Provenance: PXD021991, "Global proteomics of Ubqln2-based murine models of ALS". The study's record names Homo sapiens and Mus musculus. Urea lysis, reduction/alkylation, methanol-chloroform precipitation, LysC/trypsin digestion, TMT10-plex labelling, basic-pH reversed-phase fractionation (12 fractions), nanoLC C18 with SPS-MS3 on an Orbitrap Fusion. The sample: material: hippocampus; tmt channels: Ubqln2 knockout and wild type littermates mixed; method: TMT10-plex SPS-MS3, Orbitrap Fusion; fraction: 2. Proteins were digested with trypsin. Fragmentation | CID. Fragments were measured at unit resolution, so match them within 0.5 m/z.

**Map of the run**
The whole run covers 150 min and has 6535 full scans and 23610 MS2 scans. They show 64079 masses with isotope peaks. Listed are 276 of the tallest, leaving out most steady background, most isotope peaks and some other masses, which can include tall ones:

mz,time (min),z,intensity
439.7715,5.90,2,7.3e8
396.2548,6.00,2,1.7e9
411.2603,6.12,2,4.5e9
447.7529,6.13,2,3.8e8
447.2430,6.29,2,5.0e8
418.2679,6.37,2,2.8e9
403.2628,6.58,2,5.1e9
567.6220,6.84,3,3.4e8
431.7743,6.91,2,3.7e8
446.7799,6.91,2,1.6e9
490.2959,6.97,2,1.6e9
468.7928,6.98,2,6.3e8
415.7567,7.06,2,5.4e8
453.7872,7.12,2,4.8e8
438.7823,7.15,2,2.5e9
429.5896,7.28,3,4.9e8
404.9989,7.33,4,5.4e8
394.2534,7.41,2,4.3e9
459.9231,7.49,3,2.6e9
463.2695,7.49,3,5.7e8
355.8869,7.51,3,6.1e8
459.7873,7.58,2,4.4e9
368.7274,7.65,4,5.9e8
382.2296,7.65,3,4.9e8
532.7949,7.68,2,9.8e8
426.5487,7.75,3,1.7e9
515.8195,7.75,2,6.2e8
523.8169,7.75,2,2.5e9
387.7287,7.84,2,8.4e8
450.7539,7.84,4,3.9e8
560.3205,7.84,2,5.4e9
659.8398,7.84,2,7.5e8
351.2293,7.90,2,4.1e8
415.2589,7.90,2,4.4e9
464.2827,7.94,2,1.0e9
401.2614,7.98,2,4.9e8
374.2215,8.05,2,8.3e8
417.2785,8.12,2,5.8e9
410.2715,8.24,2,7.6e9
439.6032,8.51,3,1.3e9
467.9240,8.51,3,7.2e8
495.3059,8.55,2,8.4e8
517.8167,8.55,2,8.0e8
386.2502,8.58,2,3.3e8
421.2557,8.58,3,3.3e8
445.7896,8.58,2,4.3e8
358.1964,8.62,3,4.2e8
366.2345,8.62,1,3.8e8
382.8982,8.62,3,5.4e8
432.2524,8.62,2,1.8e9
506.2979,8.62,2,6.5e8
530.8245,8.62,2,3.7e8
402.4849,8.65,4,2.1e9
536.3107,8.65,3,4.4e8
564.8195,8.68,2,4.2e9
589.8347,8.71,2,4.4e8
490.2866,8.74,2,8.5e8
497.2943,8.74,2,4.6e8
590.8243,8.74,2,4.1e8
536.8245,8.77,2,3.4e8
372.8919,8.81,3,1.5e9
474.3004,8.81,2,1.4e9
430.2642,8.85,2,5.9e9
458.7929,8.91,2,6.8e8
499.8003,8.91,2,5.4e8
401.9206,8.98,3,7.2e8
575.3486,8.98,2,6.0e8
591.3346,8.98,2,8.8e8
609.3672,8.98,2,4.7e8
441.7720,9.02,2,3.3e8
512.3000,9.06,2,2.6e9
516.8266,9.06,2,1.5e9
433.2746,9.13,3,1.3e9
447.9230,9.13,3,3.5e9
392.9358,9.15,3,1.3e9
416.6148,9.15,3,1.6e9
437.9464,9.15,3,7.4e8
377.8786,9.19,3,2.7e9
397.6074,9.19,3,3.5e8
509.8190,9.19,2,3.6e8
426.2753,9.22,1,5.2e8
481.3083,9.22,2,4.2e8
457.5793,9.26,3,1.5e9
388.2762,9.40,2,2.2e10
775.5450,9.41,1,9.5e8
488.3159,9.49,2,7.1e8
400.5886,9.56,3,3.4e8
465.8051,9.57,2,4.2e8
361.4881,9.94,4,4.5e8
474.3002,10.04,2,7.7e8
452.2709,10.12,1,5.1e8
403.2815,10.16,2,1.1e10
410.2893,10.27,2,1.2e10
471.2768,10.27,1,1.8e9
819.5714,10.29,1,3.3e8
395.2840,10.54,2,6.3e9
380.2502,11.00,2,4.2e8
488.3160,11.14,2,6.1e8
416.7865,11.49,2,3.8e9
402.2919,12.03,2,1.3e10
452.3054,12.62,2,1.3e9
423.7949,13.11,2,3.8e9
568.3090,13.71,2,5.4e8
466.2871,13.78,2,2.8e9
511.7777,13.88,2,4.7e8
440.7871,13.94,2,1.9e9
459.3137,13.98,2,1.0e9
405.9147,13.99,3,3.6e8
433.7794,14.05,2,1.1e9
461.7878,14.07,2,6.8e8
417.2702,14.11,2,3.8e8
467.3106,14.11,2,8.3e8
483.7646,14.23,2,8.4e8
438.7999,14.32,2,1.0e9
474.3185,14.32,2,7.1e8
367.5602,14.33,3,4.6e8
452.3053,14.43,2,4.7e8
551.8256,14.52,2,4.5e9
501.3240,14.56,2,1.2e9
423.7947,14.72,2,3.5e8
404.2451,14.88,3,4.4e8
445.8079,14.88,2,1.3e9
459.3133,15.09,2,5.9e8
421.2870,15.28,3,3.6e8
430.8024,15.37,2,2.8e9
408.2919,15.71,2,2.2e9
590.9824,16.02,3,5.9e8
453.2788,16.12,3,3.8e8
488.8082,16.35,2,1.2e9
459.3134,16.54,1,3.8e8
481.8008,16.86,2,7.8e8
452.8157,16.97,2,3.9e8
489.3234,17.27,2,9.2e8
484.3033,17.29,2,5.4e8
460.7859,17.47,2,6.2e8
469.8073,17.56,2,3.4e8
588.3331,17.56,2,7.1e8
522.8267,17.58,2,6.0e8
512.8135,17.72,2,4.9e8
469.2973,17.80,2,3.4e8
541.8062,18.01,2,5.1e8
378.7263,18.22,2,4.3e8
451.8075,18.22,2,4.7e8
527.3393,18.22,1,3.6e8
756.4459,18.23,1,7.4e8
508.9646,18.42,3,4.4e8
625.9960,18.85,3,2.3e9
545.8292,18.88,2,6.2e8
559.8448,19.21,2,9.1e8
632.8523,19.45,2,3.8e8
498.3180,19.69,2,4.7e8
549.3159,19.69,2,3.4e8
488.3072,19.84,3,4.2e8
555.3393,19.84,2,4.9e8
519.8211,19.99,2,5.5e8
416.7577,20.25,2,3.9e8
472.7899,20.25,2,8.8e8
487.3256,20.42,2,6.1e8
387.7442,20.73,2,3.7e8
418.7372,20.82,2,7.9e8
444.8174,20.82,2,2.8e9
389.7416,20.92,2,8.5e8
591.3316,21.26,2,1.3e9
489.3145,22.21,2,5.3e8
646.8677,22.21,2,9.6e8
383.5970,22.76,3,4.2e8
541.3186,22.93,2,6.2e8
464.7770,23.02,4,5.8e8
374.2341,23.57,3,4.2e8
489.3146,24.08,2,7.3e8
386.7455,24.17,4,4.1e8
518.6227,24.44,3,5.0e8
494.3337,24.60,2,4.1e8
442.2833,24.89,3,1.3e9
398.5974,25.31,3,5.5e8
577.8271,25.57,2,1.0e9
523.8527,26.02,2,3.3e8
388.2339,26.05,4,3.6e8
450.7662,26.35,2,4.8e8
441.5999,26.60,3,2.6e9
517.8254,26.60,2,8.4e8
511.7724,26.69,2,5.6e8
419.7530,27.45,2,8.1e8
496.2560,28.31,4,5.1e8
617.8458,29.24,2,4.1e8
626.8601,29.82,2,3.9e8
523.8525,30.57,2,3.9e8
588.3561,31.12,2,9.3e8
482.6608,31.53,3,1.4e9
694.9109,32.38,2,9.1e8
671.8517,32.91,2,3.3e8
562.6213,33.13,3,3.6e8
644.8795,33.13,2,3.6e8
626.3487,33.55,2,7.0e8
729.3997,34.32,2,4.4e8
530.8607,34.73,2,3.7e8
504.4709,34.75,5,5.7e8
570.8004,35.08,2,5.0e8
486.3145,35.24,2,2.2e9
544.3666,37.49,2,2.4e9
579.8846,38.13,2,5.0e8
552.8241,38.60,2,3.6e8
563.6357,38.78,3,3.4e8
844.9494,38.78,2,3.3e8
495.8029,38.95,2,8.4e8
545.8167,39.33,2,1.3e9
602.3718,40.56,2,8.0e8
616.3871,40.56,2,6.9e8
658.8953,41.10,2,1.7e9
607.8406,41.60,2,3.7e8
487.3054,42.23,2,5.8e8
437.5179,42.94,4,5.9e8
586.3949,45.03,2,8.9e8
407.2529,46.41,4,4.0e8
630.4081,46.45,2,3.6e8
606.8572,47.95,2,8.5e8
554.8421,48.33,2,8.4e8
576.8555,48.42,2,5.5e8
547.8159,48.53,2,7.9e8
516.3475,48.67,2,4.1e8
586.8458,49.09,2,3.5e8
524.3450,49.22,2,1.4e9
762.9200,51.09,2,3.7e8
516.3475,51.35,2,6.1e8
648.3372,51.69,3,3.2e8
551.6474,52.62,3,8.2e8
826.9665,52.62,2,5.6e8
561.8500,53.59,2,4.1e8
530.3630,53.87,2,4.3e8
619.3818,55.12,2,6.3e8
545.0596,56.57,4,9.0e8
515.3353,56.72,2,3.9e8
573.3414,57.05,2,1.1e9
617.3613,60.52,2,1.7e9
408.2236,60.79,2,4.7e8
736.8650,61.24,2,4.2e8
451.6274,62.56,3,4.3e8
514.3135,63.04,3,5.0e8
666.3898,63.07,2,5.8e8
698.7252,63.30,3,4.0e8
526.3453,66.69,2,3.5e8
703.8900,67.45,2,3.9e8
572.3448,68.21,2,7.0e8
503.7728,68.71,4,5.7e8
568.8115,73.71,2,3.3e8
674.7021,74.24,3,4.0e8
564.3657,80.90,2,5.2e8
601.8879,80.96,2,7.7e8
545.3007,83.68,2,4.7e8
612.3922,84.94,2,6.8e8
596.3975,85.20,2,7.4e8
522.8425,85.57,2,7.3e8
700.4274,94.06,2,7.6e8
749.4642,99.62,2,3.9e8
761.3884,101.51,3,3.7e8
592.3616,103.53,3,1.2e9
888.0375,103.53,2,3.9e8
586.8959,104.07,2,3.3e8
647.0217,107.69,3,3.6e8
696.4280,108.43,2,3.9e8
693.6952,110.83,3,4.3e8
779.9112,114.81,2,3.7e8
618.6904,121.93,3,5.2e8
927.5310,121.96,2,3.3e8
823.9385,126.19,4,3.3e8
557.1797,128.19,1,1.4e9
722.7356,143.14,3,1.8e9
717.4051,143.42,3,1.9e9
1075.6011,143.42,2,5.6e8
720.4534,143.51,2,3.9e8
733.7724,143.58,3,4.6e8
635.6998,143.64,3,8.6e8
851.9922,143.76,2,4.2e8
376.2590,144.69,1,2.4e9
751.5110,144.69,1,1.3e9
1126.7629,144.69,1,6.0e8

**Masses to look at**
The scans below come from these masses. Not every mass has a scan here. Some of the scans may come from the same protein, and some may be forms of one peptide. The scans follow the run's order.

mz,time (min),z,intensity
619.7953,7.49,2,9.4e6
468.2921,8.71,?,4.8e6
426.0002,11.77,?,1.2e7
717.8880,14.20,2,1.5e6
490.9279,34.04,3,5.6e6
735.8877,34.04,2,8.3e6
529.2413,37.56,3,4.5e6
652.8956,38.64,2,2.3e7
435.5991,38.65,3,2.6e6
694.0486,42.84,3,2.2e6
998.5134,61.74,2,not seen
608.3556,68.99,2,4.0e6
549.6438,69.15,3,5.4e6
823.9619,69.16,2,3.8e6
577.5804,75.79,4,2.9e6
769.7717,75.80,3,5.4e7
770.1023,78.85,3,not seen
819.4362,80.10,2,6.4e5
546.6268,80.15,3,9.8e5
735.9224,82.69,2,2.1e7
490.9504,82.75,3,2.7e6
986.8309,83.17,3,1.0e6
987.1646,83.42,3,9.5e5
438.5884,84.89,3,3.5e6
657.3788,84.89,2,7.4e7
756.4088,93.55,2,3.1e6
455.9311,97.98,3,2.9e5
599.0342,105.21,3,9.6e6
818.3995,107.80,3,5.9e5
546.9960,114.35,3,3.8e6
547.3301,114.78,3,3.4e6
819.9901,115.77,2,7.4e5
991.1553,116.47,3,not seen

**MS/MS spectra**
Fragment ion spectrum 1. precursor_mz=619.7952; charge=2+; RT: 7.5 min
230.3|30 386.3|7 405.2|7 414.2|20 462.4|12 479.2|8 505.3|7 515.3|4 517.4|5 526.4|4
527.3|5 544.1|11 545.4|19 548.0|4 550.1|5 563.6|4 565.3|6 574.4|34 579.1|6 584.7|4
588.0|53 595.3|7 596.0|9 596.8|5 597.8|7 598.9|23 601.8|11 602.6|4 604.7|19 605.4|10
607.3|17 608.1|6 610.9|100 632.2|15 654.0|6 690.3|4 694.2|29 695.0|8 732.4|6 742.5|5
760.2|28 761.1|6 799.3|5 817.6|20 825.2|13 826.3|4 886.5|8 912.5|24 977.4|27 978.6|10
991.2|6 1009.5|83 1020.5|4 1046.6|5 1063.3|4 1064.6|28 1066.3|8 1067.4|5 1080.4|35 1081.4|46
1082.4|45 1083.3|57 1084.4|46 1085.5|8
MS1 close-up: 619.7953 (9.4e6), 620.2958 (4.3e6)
Leading candidate: (tmt)-PSMSQGC(cam)SR
Probability: 99%
Next best: none found
From: CLIP-associating protein 1 (Clasp1, Q80TV8)
Peak assignments: 386.3 = a2, 405.2 = y3-NH3, 414.2 = b2, 479.2 = y4, 517.4 = a3, 527.3 = b3-H2O, 545.4 = b3, 607.3 = y5, 610.9 = precursor-H2O 2+, 632.2 = b4, 694.2 = y6, 732.4 = a5, 742.5 = b5-H2O, 760.2 = b5, 761.1 = b5 isotope, 799.3 = b6-H2O, 817.6 = b6, 825.2 = y7, 826.3 = y7 isotope, 912.5 = y8, 977.4 = b7, 978.6 = b7 isotope, 1046.6 = b8-H2O, 1064.6 = b8

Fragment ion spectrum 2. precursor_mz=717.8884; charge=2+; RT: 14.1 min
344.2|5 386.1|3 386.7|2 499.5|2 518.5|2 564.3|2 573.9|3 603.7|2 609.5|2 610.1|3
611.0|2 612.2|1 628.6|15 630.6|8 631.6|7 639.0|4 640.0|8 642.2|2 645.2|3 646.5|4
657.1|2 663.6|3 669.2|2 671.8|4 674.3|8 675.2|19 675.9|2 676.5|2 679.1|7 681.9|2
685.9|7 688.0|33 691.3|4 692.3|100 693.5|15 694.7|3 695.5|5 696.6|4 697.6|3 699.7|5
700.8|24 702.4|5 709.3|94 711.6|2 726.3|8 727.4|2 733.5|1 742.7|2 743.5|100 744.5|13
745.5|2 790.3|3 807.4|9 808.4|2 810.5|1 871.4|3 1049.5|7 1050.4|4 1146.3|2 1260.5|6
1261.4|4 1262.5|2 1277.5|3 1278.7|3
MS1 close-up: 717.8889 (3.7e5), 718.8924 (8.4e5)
Leading candidate: (tmt)-RLEDQFQNR
Probability: 99%
Next best: none found
From: Receptor-type tyrosine-protein phosphatase N2 (Ptprn2, P80560)
Peak assignments: 628.6 = b3, 692.3 = y5, 709.3 = precursor-H2O 2+, 726.3 = b4-NH3, 727.4 = b4-NH3 isotope, 743.5 = b4, 744.5 = b4 isotope, 790.3 = y6-NH3, 807.4 = y6, 808.4 = y6 isotope, 871.4 = b5, 1049.5 = y8, 1050.4 = y8 isotope, 1260.5 = b8, 1261.4 = b8 isotope

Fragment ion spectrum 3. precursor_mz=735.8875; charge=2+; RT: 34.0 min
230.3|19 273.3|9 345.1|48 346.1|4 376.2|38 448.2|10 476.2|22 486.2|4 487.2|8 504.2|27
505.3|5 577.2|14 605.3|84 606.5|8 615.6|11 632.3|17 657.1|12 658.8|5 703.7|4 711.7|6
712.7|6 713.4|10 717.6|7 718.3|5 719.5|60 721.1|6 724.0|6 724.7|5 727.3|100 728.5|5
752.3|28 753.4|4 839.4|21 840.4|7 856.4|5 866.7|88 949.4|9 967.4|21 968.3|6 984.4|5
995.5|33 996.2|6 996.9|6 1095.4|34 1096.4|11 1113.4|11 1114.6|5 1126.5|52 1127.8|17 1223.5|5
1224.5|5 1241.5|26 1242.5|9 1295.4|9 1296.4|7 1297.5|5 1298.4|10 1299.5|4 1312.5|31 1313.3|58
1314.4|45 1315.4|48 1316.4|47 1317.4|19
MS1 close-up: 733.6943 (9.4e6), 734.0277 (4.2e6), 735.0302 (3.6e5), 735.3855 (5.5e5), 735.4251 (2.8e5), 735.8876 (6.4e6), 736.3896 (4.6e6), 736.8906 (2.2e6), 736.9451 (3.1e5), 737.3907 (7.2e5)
Leading candidate: (tmt)-DMEFSQQK(tmt)
Probability: 99%
Next best: none found
From: SURP and G-patch domain-containing protein 2 (Sugp2, Q8CH09)
Peak assignments: 345.1 = b1, 376.2 = y1, 448.2 = a2, 476.2 = b2, 486.2 = y2-H2O, 504.2 = y2, 505.3 = y2 isotope, 577.2 = a3, 605.3 = b3, 632.3 = y3, 719.5 = y4, 727.3 = precursor-H2O 2+, 752.3 = b4, 753.4 = b4 isotope, 839.4 = b5, 840.4 = b5 isotope, 866.7 = y5, 949.4 = b6-H2O, 967.4 = b6, 968.3 = b6 isotope, 995.5 = y6, 1095.4 = b7, 1096.4 = b7 isotope, 1126.5 = y7

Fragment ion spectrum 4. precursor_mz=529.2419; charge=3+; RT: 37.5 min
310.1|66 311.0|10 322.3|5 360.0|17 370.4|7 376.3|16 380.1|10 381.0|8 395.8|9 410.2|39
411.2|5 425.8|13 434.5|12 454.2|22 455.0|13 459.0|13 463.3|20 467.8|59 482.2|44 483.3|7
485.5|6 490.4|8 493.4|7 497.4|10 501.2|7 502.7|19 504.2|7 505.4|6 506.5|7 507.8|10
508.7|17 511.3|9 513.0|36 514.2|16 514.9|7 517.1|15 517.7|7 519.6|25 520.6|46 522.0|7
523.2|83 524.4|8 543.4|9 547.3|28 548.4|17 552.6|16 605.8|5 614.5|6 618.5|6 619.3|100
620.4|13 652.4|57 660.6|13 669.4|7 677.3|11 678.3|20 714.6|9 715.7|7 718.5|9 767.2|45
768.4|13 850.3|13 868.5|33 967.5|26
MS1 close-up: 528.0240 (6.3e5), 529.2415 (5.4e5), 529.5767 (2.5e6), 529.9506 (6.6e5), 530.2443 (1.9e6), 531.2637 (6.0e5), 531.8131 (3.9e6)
Leading candidate: (tmt)-C(cam)FDDTVHC(cam)FR
Probability: 99%
Next best: none found
From: Oxysterol-binding protein-related protein 1 (Osbpl1a, Q91XL9)
Peak assignments: 310.1 = y4 2+, 322.3 = y2, 360.0 = y5 2+, 410.2 = y6 2+, 425.8 = b5-H2O 2+, 467.8 = y7 2+, 482.2 = y3, 483.3 = y3 isotope, 523.2 = precursor-H2O 3+, 619.3 = y4, 620.4 = y4 isotope, 652.4 = b3, 767.2 = b4, 768.4 = b4 isotope, 850.3 = b5-H2O, 868.5 = b5, 967.5 = b6

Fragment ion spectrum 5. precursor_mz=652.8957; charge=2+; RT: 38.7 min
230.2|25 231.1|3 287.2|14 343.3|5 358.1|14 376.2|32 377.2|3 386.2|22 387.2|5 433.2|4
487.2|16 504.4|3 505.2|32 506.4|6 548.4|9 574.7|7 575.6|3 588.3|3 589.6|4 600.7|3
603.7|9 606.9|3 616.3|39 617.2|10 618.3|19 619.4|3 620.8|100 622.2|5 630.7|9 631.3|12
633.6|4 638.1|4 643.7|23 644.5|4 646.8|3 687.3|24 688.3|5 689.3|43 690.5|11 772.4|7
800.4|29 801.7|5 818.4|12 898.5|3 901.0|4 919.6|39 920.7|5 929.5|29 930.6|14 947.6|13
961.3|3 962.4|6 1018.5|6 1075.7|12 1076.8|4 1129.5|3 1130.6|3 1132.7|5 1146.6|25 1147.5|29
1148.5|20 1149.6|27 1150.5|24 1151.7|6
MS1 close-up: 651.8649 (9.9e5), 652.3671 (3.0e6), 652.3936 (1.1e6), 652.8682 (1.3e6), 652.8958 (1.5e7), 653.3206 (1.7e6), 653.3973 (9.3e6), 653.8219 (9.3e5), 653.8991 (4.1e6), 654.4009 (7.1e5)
Leading candidate: (tmt)-GVTEAIEK(tmt)
Probability: 99%
Next best: none found
From: CLIP-associating protein 1 (Clasp1, Q80TV8)
Peak assignments: 287.2 = b1, 358.1 = a2 or y1-H2O, 376.2 = y1, 377.2 = y1 isotope, 386.2 = b2, 387.2 = b2 isotope, 487.2 = b3, 505.2 = y2, 506.4 = y2 isotope, 588.3 = a4, 616.3 = b4, 617.2 = b4 isotope, 618.3 = y3, 619.4 = y3 isotope, 643.7 = precursor-H2O 2+, 687.3 = b5, 688.3 = b5 isotope, 689.3 = y4, 772.4 = a6, 800.4 = b6, 818.4 = y5, 919.6 = y6, 920.7 = y6 isotope, 929.5 = b7, 930.6 = b7 isotope, 1018.5 = y7

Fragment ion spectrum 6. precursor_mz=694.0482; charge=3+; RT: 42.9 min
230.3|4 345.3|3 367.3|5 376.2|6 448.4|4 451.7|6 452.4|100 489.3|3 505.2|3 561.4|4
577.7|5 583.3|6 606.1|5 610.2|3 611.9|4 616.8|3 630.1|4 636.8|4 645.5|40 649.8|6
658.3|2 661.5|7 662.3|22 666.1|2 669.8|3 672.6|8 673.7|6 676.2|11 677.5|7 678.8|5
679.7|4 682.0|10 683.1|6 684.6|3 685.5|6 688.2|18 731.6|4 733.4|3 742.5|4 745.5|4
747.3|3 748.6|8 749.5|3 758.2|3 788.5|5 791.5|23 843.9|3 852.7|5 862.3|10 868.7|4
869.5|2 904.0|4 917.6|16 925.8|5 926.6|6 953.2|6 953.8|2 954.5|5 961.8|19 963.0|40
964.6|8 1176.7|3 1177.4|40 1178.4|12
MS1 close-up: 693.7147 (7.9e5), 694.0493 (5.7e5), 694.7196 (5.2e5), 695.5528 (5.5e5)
Leading candidate: (tmt)-DC(cam)GGGDALSN(deam)GIK(tmt)K(tmt)
Probability: 98%
Next best: none found
From: Oxysterol-binding protein-related protein 1 (Osbpl1a, Q91XL9)
Peak assignments: 345.3 = b1, 376.2 = y1, 452.4 = y4 2+, 505.2 = b2, 645.5 = y8 2+, 658.3 = b5-H2O, 676.2 = b5, 688.2 = precursor-H2O 3+, 731.6 = y10 2+, 788.5 = y12 2+, 862.3 = b7, 1177.4 = b10, 1178.4 = b10 isotope

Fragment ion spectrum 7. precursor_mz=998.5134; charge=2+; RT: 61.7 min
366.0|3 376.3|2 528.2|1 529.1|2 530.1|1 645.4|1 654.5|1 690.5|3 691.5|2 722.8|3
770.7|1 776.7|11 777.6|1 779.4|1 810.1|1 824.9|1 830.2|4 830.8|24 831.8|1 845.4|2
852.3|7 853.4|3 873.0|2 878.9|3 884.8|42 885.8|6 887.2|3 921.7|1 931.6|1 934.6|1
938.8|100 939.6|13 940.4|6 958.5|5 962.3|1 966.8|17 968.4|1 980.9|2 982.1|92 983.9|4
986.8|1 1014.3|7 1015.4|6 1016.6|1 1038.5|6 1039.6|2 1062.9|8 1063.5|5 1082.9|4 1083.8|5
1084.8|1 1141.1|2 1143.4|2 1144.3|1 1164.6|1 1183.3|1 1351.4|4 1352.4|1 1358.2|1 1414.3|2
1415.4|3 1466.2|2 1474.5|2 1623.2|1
Leading candidate: (tmt)-GQDDSLLPQNYC(cam)K(tmt)
Probability: 35%
Next best: none found
From: WD repeat-containing protein 17 (WDR17, Q8IZU2, Homo sapiens), if the peptide is right
Peak assignments: 845.4 = b6, 958.5 = b7

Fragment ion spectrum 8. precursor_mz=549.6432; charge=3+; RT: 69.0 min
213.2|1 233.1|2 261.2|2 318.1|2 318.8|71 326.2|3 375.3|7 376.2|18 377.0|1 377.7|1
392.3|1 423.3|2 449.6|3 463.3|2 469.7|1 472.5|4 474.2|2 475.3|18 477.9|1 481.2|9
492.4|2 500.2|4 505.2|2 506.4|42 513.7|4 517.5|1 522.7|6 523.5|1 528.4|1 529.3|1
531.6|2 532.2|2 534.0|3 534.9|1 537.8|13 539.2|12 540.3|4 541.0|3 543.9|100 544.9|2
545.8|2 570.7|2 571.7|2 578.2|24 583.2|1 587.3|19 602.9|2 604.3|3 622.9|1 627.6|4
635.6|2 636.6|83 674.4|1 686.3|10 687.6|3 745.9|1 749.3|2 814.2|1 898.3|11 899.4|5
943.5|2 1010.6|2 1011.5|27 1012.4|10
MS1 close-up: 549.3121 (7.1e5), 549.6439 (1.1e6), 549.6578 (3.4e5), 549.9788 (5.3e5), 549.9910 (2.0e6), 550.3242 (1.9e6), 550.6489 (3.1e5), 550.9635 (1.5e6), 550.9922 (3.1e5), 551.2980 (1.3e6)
Leading candidate: (tmt)-NNLDPDLPYK(tmt)
Probability: 99%
Next best: none found
From: Dehydrogenase/reductase SDR family member 7 (Dhrs7, Q9CXR1)
Peak assignments: 318.8 = y3 2+, 375.3 = y4 2+, 376.2 = y1, 377.0 = y1 isotope, 449.6 = b6 2+, 481.2 = y6 2+, 506.4 = b7 2+, 539.2 = y2 or y7 2+, 543.9 = precursor-H2O 3+, 636.6 = b9 2+, 686.3 = b4, 898.3 = b6, 899.4 = b6 isotope, 1011.5 = b7, 1012.4 = b7 isotope

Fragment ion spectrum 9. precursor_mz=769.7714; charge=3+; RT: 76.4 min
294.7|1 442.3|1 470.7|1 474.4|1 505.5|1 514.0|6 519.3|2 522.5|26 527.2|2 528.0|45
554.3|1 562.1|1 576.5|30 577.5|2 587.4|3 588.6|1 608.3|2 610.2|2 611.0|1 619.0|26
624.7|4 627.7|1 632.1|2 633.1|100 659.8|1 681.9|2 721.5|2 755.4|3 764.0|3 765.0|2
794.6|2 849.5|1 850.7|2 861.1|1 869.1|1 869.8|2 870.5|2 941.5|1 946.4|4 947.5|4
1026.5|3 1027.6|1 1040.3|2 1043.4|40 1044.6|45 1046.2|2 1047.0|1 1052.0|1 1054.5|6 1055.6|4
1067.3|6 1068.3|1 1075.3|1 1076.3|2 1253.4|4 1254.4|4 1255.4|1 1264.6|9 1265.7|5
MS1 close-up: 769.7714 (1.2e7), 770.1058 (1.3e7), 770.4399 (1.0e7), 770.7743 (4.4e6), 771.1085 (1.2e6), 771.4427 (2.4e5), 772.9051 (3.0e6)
Leading candidate: (tmt)-K(tmt)PAQGNPLPPQIFNGDR
Probability: 99%
Next best: none found
From: SH3 domain-binding glutamic acid-rich-like protein 2 (Sh3bgrl2, Q8BG73)
Peak assignments: 522.5 = y9 2+, 528.0 = b6 2+, 576.5 = b7 2+, 587.4 = b1, 588.6 = b1 isotope, 619.0 = y11-NH3 2+, 633.1 = b8 2+, 755.4 = b3, 946.4 = y8, 1043.4 = y9, 1054.5 = b6, 1055.6 = b6 isotope, 1264.6 = b8, 1265.7 = b8 isotope

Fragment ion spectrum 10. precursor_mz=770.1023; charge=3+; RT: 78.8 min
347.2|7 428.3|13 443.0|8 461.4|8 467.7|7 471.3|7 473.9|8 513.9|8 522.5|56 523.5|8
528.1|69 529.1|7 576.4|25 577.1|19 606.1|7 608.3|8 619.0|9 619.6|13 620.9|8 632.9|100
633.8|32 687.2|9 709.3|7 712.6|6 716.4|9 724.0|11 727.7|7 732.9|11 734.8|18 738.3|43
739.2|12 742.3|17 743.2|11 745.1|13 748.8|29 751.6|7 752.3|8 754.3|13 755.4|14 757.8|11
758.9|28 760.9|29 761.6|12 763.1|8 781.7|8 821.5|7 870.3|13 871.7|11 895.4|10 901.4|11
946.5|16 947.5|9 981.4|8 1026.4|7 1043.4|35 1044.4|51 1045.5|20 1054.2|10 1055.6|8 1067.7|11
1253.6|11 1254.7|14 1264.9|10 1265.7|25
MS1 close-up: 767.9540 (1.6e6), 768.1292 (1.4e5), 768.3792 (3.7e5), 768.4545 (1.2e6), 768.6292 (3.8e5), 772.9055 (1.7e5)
Leading candidate: (tmt)-K(tmt)PAQ(deam)GNPLPPQIFNGDR
Probability: 40%
Next best: (tmt)-K(tmt)PAQGNPLPPQ(deam)IFNGDR, probability 15%; (tmt)-K(tmt)PAQGNPLPPQIFN(deam)GDR, probability 15%; (tmt)-K(tmt)PAQGN(deam)PLPPQIFNGDR, probability 10%
From: SH3 domain-binding glutamic acid-rich-like protein 2 (Sh3bgrl2, Q8BG73), if the peptide is right
Peak assignments for the first candidate: 347.2 = y3, 471.3 = b5 2+, 473.9 = y8 2+, 522.5 = y9 2+, 528.1 = b6 2+, 608.3 = y5, 755.4 = b3, 946.5 = y8, 947.5 = y8 isotope, 981.4 = b14 2+, 1026.4 = y9-NH3, 1043.4 = y9, 1055.6 = b6, 1067.7 = b16 2+, 1253.6 = y11, 1265.7 = b8

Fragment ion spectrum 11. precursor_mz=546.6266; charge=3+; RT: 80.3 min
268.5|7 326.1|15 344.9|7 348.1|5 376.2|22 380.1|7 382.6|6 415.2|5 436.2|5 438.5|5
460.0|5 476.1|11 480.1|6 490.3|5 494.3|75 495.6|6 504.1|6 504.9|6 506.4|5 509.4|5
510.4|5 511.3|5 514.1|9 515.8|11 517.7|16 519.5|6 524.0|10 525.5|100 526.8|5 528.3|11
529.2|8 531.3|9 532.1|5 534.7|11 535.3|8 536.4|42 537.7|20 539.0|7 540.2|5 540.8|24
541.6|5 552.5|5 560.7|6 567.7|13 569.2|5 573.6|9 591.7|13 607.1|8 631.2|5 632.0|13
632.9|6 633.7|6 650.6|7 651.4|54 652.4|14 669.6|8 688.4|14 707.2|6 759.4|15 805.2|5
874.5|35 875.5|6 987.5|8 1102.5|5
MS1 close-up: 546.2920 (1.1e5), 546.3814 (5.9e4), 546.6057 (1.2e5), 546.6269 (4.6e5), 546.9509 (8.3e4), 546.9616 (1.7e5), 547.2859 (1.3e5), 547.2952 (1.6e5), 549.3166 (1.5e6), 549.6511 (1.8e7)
Leading candidate: (tmt)-MEVVADIDC(cam)K(tmt)
Probability: 99%
Next best: none found
From: Oxysterol-binding protein-related protein 1 (Osbpl1a, Q91XL9)
Peak assignments: 326.1 = y3 2+, 376.2 = y1, 476.1 = y6 2+, 490.3 = b2, 494.3 = b7 2+, 525.5 = y7 2+, 536.4 = y2, 540.8 = precursor-H2O 3+, 632.0 = b9 2+, 651.4 = y3, 652.4 = y3 isotope, 688.4 = b4, 759.4 = b5, 874.5 = b6, 875.5 = b6 isotope, 987.5 = b7, 1102.5 = b8

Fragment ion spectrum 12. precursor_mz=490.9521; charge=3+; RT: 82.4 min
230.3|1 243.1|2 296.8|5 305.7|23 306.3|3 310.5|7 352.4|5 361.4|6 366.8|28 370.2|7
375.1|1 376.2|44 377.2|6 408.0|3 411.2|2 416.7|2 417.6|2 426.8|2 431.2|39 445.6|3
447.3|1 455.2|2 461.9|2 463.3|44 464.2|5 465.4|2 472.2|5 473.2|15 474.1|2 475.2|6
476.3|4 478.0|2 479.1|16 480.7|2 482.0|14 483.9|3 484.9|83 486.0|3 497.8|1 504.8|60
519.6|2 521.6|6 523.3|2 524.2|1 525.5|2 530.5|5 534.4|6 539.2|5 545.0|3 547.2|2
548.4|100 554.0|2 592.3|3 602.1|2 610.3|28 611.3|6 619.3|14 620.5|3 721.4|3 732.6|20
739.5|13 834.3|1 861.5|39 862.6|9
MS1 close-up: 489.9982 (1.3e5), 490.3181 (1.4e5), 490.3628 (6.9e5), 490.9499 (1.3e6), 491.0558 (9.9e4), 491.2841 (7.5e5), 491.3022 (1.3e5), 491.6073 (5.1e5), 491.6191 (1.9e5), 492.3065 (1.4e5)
Leading candidate: (tmt)-NQFLEFSK(tmt)
Probability: 99%
Next best: none found
From: Carbonic anhydrase 4 (Ca4, Q64444)
Peak assignments: 305.7 = y3 2+, 366.8 = b4 2+, 370.2 = y4 2+, 376.2 = y1, 377.2 = y1 isotope, 431.2 = b5 2+, 463.3 = y2, 464.2 = y2 isotope, 472.2 = b2, 484.9 = precursor-H2O 3+, 504.8 = b6 2+, 548.4 = b7 2+, 592.3 = y3-H2O, 610.3 = y3, 611.3 = y3 isotope, 619.3 = b3, 721.4 = y4-H2O, 739.5 = y4, 861.5 = b5, 862.6 = b5 isotope

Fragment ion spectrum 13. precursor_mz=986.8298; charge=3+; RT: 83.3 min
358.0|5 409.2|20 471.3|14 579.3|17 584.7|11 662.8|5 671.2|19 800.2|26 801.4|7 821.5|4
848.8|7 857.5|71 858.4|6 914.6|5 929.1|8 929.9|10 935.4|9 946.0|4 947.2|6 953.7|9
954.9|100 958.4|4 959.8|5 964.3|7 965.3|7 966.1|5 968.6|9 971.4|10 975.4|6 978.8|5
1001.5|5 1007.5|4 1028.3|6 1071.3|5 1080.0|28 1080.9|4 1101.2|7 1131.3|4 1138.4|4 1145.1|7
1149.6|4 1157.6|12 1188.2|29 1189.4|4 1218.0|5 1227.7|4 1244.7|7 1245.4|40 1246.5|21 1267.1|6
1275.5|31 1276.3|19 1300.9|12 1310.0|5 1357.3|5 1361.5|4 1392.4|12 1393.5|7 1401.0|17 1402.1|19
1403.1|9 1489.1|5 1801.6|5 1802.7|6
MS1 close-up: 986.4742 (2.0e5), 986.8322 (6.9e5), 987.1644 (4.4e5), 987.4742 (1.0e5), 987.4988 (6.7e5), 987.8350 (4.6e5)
Leading candidate: (tmt)-QLISEK(tmt)PSQEDGSTAEEFDSFR
Probability: 99%
Next best: none found
From: Guided entry of tail-anchored proteins factor CAMLG (Camlg, P49070)
Peak assignments: 358.0 = b1, 409.2 = y3, 471.3 = b2, 579.3 = b6 2+, 671.2 = y5 or b4, 800.2 = y6 or b5, 857.5 = b11 2+, 929.9 = b13 2+, 971.4 = b14-NH3 2+ or b14-H2O 2+, 1080.0 = y17 2+ or b16 2+, 1101.2 = y9, 1157.6 = b6, 1188.2 = y19 2+ or y10, 1218.0 = b18 2+, 1244.7 = y20 2+, 1245.4 = y11, 1246.5 = y11 isotope, 1275.5 = b19 2+, 1300.9 = y21 2+, 1310.0 = b20-H2O 2+, 1392.4 = b21 2+, 1801.6 = y16, 1802.7 = y16 isotope

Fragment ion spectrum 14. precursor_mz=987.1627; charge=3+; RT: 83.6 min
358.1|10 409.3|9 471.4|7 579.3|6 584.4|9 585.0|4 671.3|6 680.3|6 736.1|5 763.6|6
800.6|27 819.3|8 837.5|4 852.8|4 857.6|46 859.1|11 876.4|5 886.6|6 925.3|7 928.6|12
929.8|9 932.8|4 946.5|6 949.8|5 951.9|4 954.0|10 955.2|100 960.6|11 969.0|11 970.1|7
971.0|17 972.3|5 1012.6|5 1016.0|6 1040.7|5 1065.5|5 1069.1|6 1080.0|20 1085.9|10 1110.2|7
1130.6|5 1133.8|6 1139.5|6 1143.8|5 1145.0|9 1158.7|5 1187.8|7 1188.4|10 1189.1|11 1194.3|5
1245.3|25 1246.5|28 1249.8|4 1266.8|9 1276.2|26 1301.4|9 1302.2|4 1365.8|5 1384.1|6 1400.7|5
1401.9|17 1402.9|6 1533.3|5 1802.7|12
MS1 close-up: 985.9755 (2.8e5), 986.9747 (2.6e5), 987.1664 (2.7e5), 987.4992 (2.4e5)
Compared with scan 13, the neutral mass is about 1.00 Da heavier. Shared peaks include scan 13's b1, b2, b6 2+, b11 2+, y3 and y21 2+.
Leading candidate: (tmt)-QLISEK(tmt)PSQ(deam)EDGSTAEEFDSFR
Probability: 55%
Next best: (tmt)-QLISEK(tmt)PSQEDGSTAEEFDSFR at M+1, probability 30%
From: Guided entry of tail-anchored proteins factor CAMLG (Camlg, P49070)
Peak assignments for the first candidate: 358.1 = b1, 409.3 = y3, 471.4 = b2, 579.3 = b6 2+, 584.4 = b3, 857.6 = b11 2+, 886.6 = b12 2+, 1016.0 = b15 2+, 1145.0 = y18 2+ or b17 2+, 1188.4 = y10 or y19 2+, 1245.3 = y20 2+ or y11, 1276.2 = b19 2+, 1301.4 = y21 2+, 1802.7 = y16

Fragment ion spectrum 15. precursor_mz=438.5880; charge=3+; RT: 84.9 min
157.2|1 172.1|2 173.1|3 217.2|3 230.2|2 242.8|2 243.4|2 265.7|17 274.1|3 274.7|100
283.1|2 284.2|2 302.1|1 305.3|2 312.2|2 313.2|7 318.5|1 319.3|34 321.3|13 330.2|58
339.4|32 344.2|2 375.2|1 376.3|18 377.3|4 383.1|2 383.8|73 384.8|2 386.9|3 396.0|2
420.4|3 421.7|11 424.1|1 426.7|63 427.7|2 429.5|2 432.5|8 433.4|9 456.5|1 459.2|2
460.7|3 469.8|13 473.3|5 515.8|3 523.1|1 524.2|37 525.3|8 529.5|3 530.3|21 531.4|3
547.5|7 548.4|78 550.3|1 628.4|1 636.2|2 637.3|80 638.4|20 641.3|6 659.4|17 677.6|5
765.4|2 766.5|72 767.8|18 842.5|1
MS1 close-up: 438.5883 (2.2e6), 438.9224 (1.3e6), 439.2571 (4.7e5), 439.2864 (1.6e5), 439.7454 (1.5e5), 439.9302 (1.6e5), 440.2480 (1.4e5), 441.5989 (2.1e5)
Leading candidate: (tmt)-FFLEDGK(tmt)
Probability: 99%
Next best: none found
From: WD repeat-containing protein 17 (WDR17, Q8IZU2, Homo sapiens)
Peak assignments: 274.7 = y3 2+, 319.3 = b3 2+, 339.4 = y4 2+, 376.3 = y1, 383.8 = b4 2+, 396.0 = y5 2+, 432.5 = b5-H2O 2+, 433.4 = y2, 524.2 = b2, 525.3 = b2 isotope, 530.3 = y3-H2O, 548.4 = y3, 637.3 = b3, 638.4 = b3 isotope, 659.4 = y4-H2O, 677.6 = y4, 766.5 = b4

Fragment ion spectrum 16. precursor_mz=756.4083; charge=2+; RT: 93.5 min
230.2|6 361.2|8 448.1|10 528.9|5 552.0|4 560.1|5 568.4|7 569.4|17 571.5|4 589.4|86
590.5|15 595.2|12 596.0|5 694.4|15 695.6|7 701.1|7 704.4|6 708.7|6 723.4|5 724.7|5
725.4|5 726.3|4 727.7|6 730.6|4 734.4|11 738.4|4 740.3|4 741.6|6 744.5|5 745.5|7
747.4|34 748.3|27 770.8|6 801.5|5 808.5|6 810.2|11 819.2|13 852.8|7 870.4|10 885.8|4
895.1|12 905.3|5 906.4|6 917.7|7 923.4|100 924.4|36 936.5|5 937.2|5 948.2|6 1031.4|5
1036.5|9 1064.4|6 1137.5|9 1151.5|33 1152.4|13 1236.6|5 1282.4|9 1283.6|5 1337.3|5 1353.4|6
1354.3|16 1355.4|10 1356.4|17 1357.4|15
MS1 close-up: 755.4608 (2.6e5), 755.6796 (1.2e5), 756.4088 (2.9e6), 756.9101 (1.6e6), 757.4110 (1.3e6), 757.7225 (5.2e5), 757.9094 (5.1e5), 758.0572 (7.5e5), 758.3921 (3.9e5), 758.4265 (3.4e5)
Leading candidate: (tmt)-MSFVNDLTVTR
Probability: 99%
Next best: none found
From: Adipocyte plasma membrane-associated protein (Apmap, Q9D7N9)
Peak assignments: 361.2 = b1, 448.1 = b2, 589.4 = y5, 590.5 = y5 isotope, 595.2 = b3, 596.0 = b3 isotope, 694.4 = b4, 695.6 = b4 isotope, 704.4 = y6, 747.4 = precursor-H2O 2+, 808.5 = b5, 905.3 = b6-H2O, 906.4 = b6-NH3, 923.4 = b6, 924.4 = b6 isotope, 1036.5 = b7, 1064.4 = y9, 1137.5 = b8, 1151.5 = y10, 1152.4 = y10 isotope, 1236.6 = b9

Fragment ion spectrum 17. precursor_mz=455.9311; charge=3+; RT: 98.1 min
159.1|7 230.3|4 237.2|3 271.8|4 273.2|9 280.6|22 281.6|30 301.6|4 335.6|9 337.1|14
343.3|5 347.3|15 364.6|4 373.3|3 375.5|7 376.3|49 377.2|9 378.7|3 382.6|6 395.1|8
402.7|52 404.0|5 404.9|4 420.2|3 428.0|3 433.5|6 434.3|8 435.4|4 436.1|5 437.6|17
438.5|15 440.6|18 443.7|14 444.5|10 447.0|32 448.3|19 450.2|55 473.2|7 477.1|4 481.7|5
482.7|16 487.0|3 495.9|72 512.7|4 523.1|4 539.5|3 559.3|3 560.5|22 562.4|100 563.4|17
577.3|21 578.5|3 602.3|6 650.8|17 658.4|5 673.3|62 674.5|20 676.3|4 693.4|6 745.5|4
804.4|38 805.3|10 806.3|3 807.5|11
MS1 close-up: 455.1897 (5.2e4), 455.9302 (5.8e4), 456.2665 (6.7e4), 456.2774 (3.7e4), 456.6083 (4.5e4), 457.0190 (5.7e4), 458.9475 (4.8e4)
Leading candidate: (tmt)-LMQAMWK(tmt)
Probability: 99%
Next best: none found
From: Calcium uptake protein 1, mitochondrial (Micu1, Q8VCX5)
Peak assignments: 159.1 = imm. W, 281.6 = y2 2+, 337.1 = b4 2+, 343.3 = b1, 347.3 = y3 2+, 376.3 = y1, 377.2 = y1 isotope, 402.7 = b5 2+, 447.0 = y5 2+, 450.2 = precursor-H2O 3+, 495.9 = b6 2+, 562.4 = y2, 563.4 = y2 isotope, 602.3 = b3, 673.3 = b4, 674.5 = b4 isotope, 676.3 = y3-NH3, 693.4 = y3, 804.4 = b5, 805.3 = b5 isotope

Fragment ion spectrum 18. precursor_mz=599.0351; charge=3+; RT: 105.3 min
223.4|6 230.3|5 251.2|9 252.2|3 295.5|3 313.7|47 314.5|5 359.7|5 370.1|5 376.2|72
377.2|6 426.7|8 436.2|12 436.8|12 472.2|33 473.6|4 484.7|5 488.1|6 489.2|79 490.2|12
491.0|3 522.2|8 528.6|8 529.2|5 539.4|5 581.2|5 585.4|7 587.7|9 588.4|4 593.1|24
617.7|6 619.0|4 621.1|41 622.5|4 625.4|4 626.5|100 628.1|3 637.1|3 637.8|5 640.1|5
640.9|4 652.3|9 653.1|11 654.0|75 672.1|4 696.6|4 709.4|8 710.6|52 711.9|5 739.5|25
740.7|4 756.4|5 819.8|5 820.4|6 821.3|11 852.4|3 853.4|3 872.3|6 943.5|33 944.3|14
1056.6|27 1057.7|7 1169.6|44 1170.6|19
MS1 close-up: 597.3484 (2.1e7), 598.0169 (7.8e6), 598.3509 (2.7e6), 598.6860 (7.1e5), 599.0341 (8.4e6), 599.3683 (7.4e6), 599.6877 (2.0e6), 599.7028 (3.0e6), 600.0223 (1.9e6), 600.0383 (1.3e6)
Leading candidate: (tmt)-YEVPPGALLHLK(tmt)
Probability: 99%
Next best: none found
From: Receptor-type tyrosine-protein phosphatase N2 (Ptprn2, P80560)
Peak assignments: 313.7 = y3 2+, 376.2 = y1, 377.2 = y1 isotope, 426.7 = y5 2+, 436.8 = b6 2+, 472.2 = b7 2+, 489.2 = y2, 490.2 = y2 isotope, 522.2 = b2, 528.6 = b8 2+, 539.4 = y8 2+, 585.4 = b9 2+, 587.7 = y9 2+, 593.1 = precursor-H2O 3+, 626.5 = y3, 654.0 = b10 2+, 710.6 = b11 2+, 739.5 = y4, 740.7 = y4 isotope, 872.3 = b6, 943.5 = b7, 944.3 = b7 isotope, 1056.6 = b8, 1057.7 = b8 isotope, 1169.6 = b9, 1170.6 = b9 isotope

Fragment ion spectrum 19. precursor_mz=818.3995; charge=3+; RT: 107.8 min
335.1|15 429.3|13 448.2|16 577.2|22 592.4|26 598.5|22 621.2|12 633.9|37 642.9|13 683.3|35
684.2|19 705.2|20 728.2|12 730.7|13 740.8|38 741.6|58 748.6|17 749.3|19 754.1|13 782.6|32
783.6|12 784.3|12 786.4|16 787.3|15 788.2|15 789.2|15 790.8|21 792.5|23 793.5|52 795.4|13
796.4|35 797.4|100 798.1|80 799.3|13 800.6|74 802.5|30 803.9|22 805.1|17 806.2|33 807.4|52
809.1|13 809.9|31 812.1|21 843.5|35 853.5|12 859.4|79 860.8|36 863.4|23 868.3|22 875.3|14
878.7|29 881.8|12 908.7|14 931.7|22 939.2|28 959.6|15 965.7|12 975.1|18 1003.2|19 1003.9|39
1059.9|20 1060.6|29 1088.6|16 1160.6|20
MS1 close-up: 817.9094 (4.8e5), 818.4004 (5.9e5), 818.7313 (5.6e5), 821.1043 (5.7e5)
Leading candidate: (tmt)-LSGLGADPSADATEAYQELC(cam)R
Probability: 90%
Next best: none found
From: Receptor-type tyrosine-protein phosphatase N2 (Ptprn2, P80560)
Peak assignments: 335.1 = y2, 448.2 = y3, 577.2 = y4, 598.5 = b11-H2O 2+, 621.2 = y10 2+, 633.9 = b12-H2O 2+, 642.9 = b12 2+, 793.5 = b15 2+, 806.2 = y14 2+, 843.5 = b7, 863.4 = y15 2+, 868.3 = y6, 875.3 = b16 2+, 939.2 = b17 2+ or y7, 1003.9 = b18 2+

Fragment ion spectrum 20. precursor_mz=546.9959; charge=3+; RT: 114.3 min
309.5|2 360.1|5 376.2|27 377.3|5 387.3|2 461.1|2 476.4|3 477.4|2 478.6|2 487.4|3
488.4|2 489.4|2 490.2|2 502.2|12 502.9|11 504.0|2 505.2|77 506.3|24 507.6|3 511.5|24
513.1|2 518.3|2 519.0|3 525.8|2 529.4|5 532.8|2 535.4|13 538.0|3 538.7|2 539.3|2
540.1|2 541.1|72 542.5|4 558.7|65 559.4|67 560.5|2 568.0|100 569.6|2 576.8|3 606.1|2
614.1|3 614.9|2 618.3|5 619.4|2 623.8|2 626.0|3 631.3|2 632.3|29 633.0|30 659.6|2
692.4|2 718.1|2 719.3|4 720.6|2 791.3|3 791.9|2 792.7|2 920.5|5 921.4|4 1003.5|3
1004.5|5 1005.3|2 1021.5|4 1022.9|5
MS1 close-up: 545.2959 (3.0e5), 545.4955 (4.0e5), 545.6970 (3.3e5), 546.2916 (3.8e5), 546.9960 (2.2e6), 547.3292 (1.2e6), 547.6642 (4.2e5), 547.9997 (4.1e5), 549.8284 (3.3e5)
Leading candidate: (tmt)-LFTTVETLEK(tmt)
Probability: 99%
Next best: none found
From: Ubiquitin carboxyl-terminal hydrolase 11 (Usp11, Q99K46)
Peak assignments: 376.2 = y1, 377.3 = y1 isotope, 502.2 = b7-H2O 2+, 505.2 = y2, 506.3 = y2 isotope, 511.5 = b7 2+, 541.1 = precursor-H2O 3+, 558.7 = b8-H2O 2+, 568.0 = b8 2+, 618.3 = y3, 619.4 = y3 isotope, 632.3 = b9 2+, 692.4 = b4, 719.3 = y4, 920.5 = b6, 1003.5 = b7-H2O, 1021.5 = b7

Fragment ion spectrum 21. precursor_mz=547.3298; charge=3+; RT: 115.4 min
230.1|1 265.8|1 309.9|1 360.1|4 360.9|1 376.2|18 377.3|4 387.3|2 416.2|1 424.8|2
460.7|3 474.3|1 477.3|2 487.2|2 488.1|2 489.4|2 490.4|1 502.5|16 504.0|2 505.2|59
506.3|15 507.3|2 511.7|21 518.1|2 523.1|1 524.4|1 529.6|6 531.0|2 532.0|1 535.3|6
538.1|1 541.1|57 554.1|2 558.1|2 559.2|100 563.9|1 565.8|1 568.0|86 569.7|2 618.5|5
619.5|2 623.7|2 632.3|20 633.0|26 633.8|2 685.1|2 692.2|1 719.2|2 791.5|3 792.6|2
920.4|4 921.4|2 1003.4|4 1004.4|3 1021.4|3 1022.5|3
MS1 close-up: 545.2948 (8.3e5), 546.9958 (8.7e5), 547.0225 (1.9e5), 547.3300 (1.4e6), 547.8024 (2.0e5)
Leading candidate: (tmt)-LFTTVETLEK(tmt) at M+1
Probability: 99%
Next best: none found
From: Ubiquitin carboxyl-terminal hydrolase 11 (Usp11, Q99K46)
Peak assignments: 360.1 = y4 2+, 376.2 = y1, 377.3 = y1 isotope, 460.7 = b6 2+, 487.2 = y2-H2O, 502.5 = b7-H2O 2+, 505.2 = y2, 506.3 = y2 isotope, 511.7 = b7 2+, 541.1 = precursor-H2O 3+, 559.2 = b8-H2O 2+, 568.0 = b8 2+, 618.5 = y3, 619.5 = y3 isotope, 632.3 = b9 2+, 791.5 = b5, 920.4 = b6, 921.4 = b6 isotope, 1021.4 = b7

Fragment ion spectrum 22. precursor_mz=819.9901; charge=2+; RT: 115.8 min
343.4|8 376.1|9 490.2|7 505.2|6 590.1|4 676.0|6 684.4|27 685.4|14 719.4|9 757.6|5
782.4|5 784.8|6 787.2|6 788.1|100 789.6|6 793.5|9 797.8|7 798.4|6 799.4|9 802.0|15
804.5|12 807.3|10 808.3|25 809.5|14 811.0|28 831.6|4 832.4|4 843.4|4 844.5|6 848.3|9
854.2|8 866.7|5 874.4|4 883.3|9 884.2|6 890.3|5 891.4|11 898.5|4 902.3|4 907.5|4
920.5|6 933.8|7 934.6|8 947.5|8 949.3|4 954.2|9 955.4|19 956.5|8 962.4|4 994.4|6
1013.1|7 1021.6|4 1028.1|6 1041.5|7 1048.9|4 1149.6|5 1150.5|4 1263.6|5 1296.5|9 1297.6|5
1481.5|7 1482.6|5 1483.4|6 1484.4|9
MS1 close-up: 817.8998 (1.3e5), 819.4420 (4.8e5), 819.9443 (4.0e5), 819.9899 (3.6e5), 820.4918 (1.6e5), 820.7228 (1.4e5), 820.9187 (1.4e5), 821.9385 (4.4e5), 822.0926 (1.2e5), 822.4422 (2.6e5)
Same neutral mass as scan 20, in a different charge state, but 2 min later. The peaks in common include scan 20's b6, b7, y1, y2 and y4.
Leading candidate: (tmt)-LFTTVETLEK(tmt)
Probability: 99%
Next best: none found
From: Ubiquitin carboxyl-terminal hydrolase 11 (Usp11, Q99K46)
Peak assignments: 343.4 = b1, 376.1 = y1, 490.2 = b2, 505.2 = y2, 719.4 = y4, 811.0 = precursor-H2O 2+, 848.3 = y5, 902.3 = b6-H2O, 920.5 = b6, 947.5 = y6, 1021.6 = b7, 1149.6 = y8, 1150.5 = y8 isotope, 1263.6 = b9, 1296.5 = y9, 1297.6 = y9 isotope

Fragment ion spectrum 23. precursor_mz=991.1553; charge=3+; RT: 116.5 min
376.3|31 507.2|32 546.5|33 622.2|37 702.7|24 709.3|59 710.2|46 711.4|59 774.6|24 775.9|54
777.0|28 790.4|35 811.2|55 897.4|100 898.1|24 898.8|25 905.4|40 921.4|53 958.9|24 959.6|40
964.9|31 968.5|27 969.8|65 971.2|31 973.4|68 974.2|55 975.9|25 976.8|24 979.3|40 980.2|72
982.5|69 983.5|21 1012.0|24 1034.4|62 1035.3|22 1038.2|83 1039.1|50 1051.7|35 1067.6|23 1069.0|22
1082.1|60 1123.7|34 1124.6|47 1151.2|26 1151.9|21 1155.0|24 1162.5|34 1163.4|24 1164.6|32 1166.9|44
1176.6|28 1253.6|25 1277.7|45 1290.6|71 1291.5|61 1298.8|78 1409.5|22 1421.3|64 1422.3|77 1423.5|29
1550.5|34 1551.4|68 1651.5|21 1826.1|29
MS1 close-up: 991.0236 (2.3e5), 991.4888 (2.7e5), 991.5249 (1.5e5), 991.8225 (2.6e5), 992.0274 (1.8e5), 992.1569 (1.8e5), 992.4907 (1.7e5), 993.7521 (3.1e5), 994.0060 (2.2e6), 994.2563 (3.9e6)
Leading candidate: (tmt)-MEGGSTEIGAQMPSLEGGLSTSDMK(tmt)
Probability: 99%
Next best: none found
From: AHNAK nucleoprotein (Ahnak, E9Q616)
Peak assignments: 376.3 = y1, 507.2 = y2, 622.2 = y3, 709.3 = y4, 711.4 = b12 2+, 775.9 = y13 2+, 897.4 = y6, 905.4 = y15 2+, 921.4 = b7, 969.8 = y17 2+, 1034.4 = b8, 1035.3 = b8 isotope, 1038.2 = b19 2+, 1067.6 = y8, 1124.6 = y9, 1162.5 = b10, 1163.4 = b10 isotope, 1253.6 = y10, 1290.6 = b11, 1291.5 = b11 isotope, 1298.8 = b24 2+

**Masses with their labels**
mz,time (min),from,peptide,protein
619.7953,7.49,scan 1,(tmt)-PSMSQGC(cam)SR,Clasp1
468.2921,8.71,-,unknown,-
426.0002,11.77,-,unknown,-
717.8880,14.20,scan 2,(tmt)-RLEDQFQNR,Ptprn2
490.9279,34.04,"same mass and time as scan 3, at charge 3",(tmt)-DMEFSQQK(tmt),Sugp2
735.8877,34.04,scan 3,(tmt)-DMEFSQQK(tmt),Sugp2
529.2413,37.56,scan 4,(tmt)-C(cam)FDDTVHC(cam)FR,Osbpl1a
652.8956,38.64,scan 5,(tmt)-GVTEAIEK(tmt),Clasp1
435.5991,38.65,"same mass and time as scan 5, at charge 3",(tmt)-GVTEAIEK(tmt),Clasp1
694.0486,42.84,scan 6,(tmt)-DC(cam)GGGDALSN(deam)GIK(tmt)K(tmt),Osbpl1a
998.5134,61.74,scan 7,(tmt)-GQDDSLLPQNYC(cam)K(tmt) (only a guess),"WDR17, if the peptide is right"
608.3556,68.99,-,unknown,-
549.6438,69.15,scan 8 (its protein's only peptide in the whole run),(tmt)-NNLDPDLPYK(tmt),Dhrs7 (rests on one peptide)
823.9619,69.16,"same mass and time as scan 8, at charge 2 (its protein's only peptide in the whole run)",(tmt)-NNLDPDLPYK(tmt),Dhrs7 (rests on one peptide)
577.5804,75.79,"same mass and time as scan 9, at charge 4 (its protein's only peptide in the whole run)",(tmt)-K(tmt)PAQGNPLPPQIFNGDR,Sh3bgrl2 (rests on one peptide)
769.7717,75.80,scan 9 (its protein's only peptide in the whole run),(tmt)-K(tmt)PAQGNPLPPQIFNGDR,Sh3bgrl2 (rests on one peptide)
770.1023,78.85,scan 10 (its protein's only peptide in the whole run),(tmt)-K(tmt)PAQ(deam)GNPLPPQIFNGDR (only a guess),"Sh3bgrl2, if the peptide is right (rests on one peptide)"
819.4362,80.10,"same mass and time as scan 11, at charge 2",(tmt)-MEVVADIDC(cam)K(tmt),Osbpl1a
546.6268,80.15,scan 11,(tmt)-MEVVADIDC(cam)K(tmt),Osbpl1a
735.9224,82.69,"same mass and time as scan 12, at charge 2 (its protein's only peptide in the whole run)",(tmt)-NQFLEFSK(tmt),Ca4 (rests on one peptide)
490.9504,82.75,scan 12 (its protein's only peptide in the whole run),(tmt)-NQFLEFSK(tmt),Ca4 (rests on one peptide)
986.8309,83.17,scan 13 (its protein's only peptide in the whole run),(tmt)-QLISEK(tmt)PSQEDGSTAEEFDSFR,Camlg (rests on one peptide)
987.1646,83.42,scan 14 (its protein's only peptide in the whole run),(tmt)-QLISEK(tmt)PSQ(deam)EDGSTAEEFDSFR (uncertain),Camlg (rests on one peptide)
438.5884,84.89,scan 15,(tmt)-FFLEDGK(tmt),WDR17
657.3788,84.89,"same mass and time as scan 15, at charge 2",(tmt)-FFLEDGK(tmt),WDR17
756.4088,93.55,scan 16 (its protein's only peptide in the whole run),(tmt)-MSFVNDLTVTR,Apmap (rests on one peptide)
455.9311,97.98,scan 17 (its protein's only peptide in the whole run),(tmt)-LMQAMWK(tmt),Micu1 (rests on one peptide)
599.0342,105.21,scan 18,(tmt)-YEVPPGALLHLK(tmt),Ptprn2
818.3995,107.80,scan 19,(tmt)-LSGLGADPSADATEAYQELC(cam)R,Ptprn2
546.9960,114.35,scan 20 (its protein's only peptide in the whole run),(tmt)-LFTTVETLEK(tmt),Usp11 (rests on one peptide)
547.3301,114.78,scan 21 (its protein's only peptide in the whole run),(tmt)-LFTTVETLEK(tmt) at M+1,Usp11 (rests on one peptide)
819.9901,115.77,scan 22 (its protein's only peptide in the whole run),(tmt)-LFTTVETLEK(tmt),Usp11 (rests on one peptide)
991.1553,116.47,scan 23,(tmt)-MEGGSTEIGAQMPSLEGGLSTSDMK(tmt),Ahnak

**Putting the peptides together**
- Scans 1 and 5: 2 peptides of CLIP-associating protein 1 (Clasp1, Q80TV8). These scans cover residues 743-751 and 1181-1188 of its 1535 residues.
- Scans 2, 18 and 19: 3 peptides of Receptor-type tyrosine-protein phosphatase N2 (Ptprn2, P80560). These scans cover residues 71-82, 455-463 and 637-657 of its 1001 residues.
- Scans 4, 6 and 11: 3 peptides of Oxysterol-binding protein-related protein 1 (Osbpl1a, Q91XL9). These scans cover residues 31-40, 303-312 and 519-532 of its 950 residues.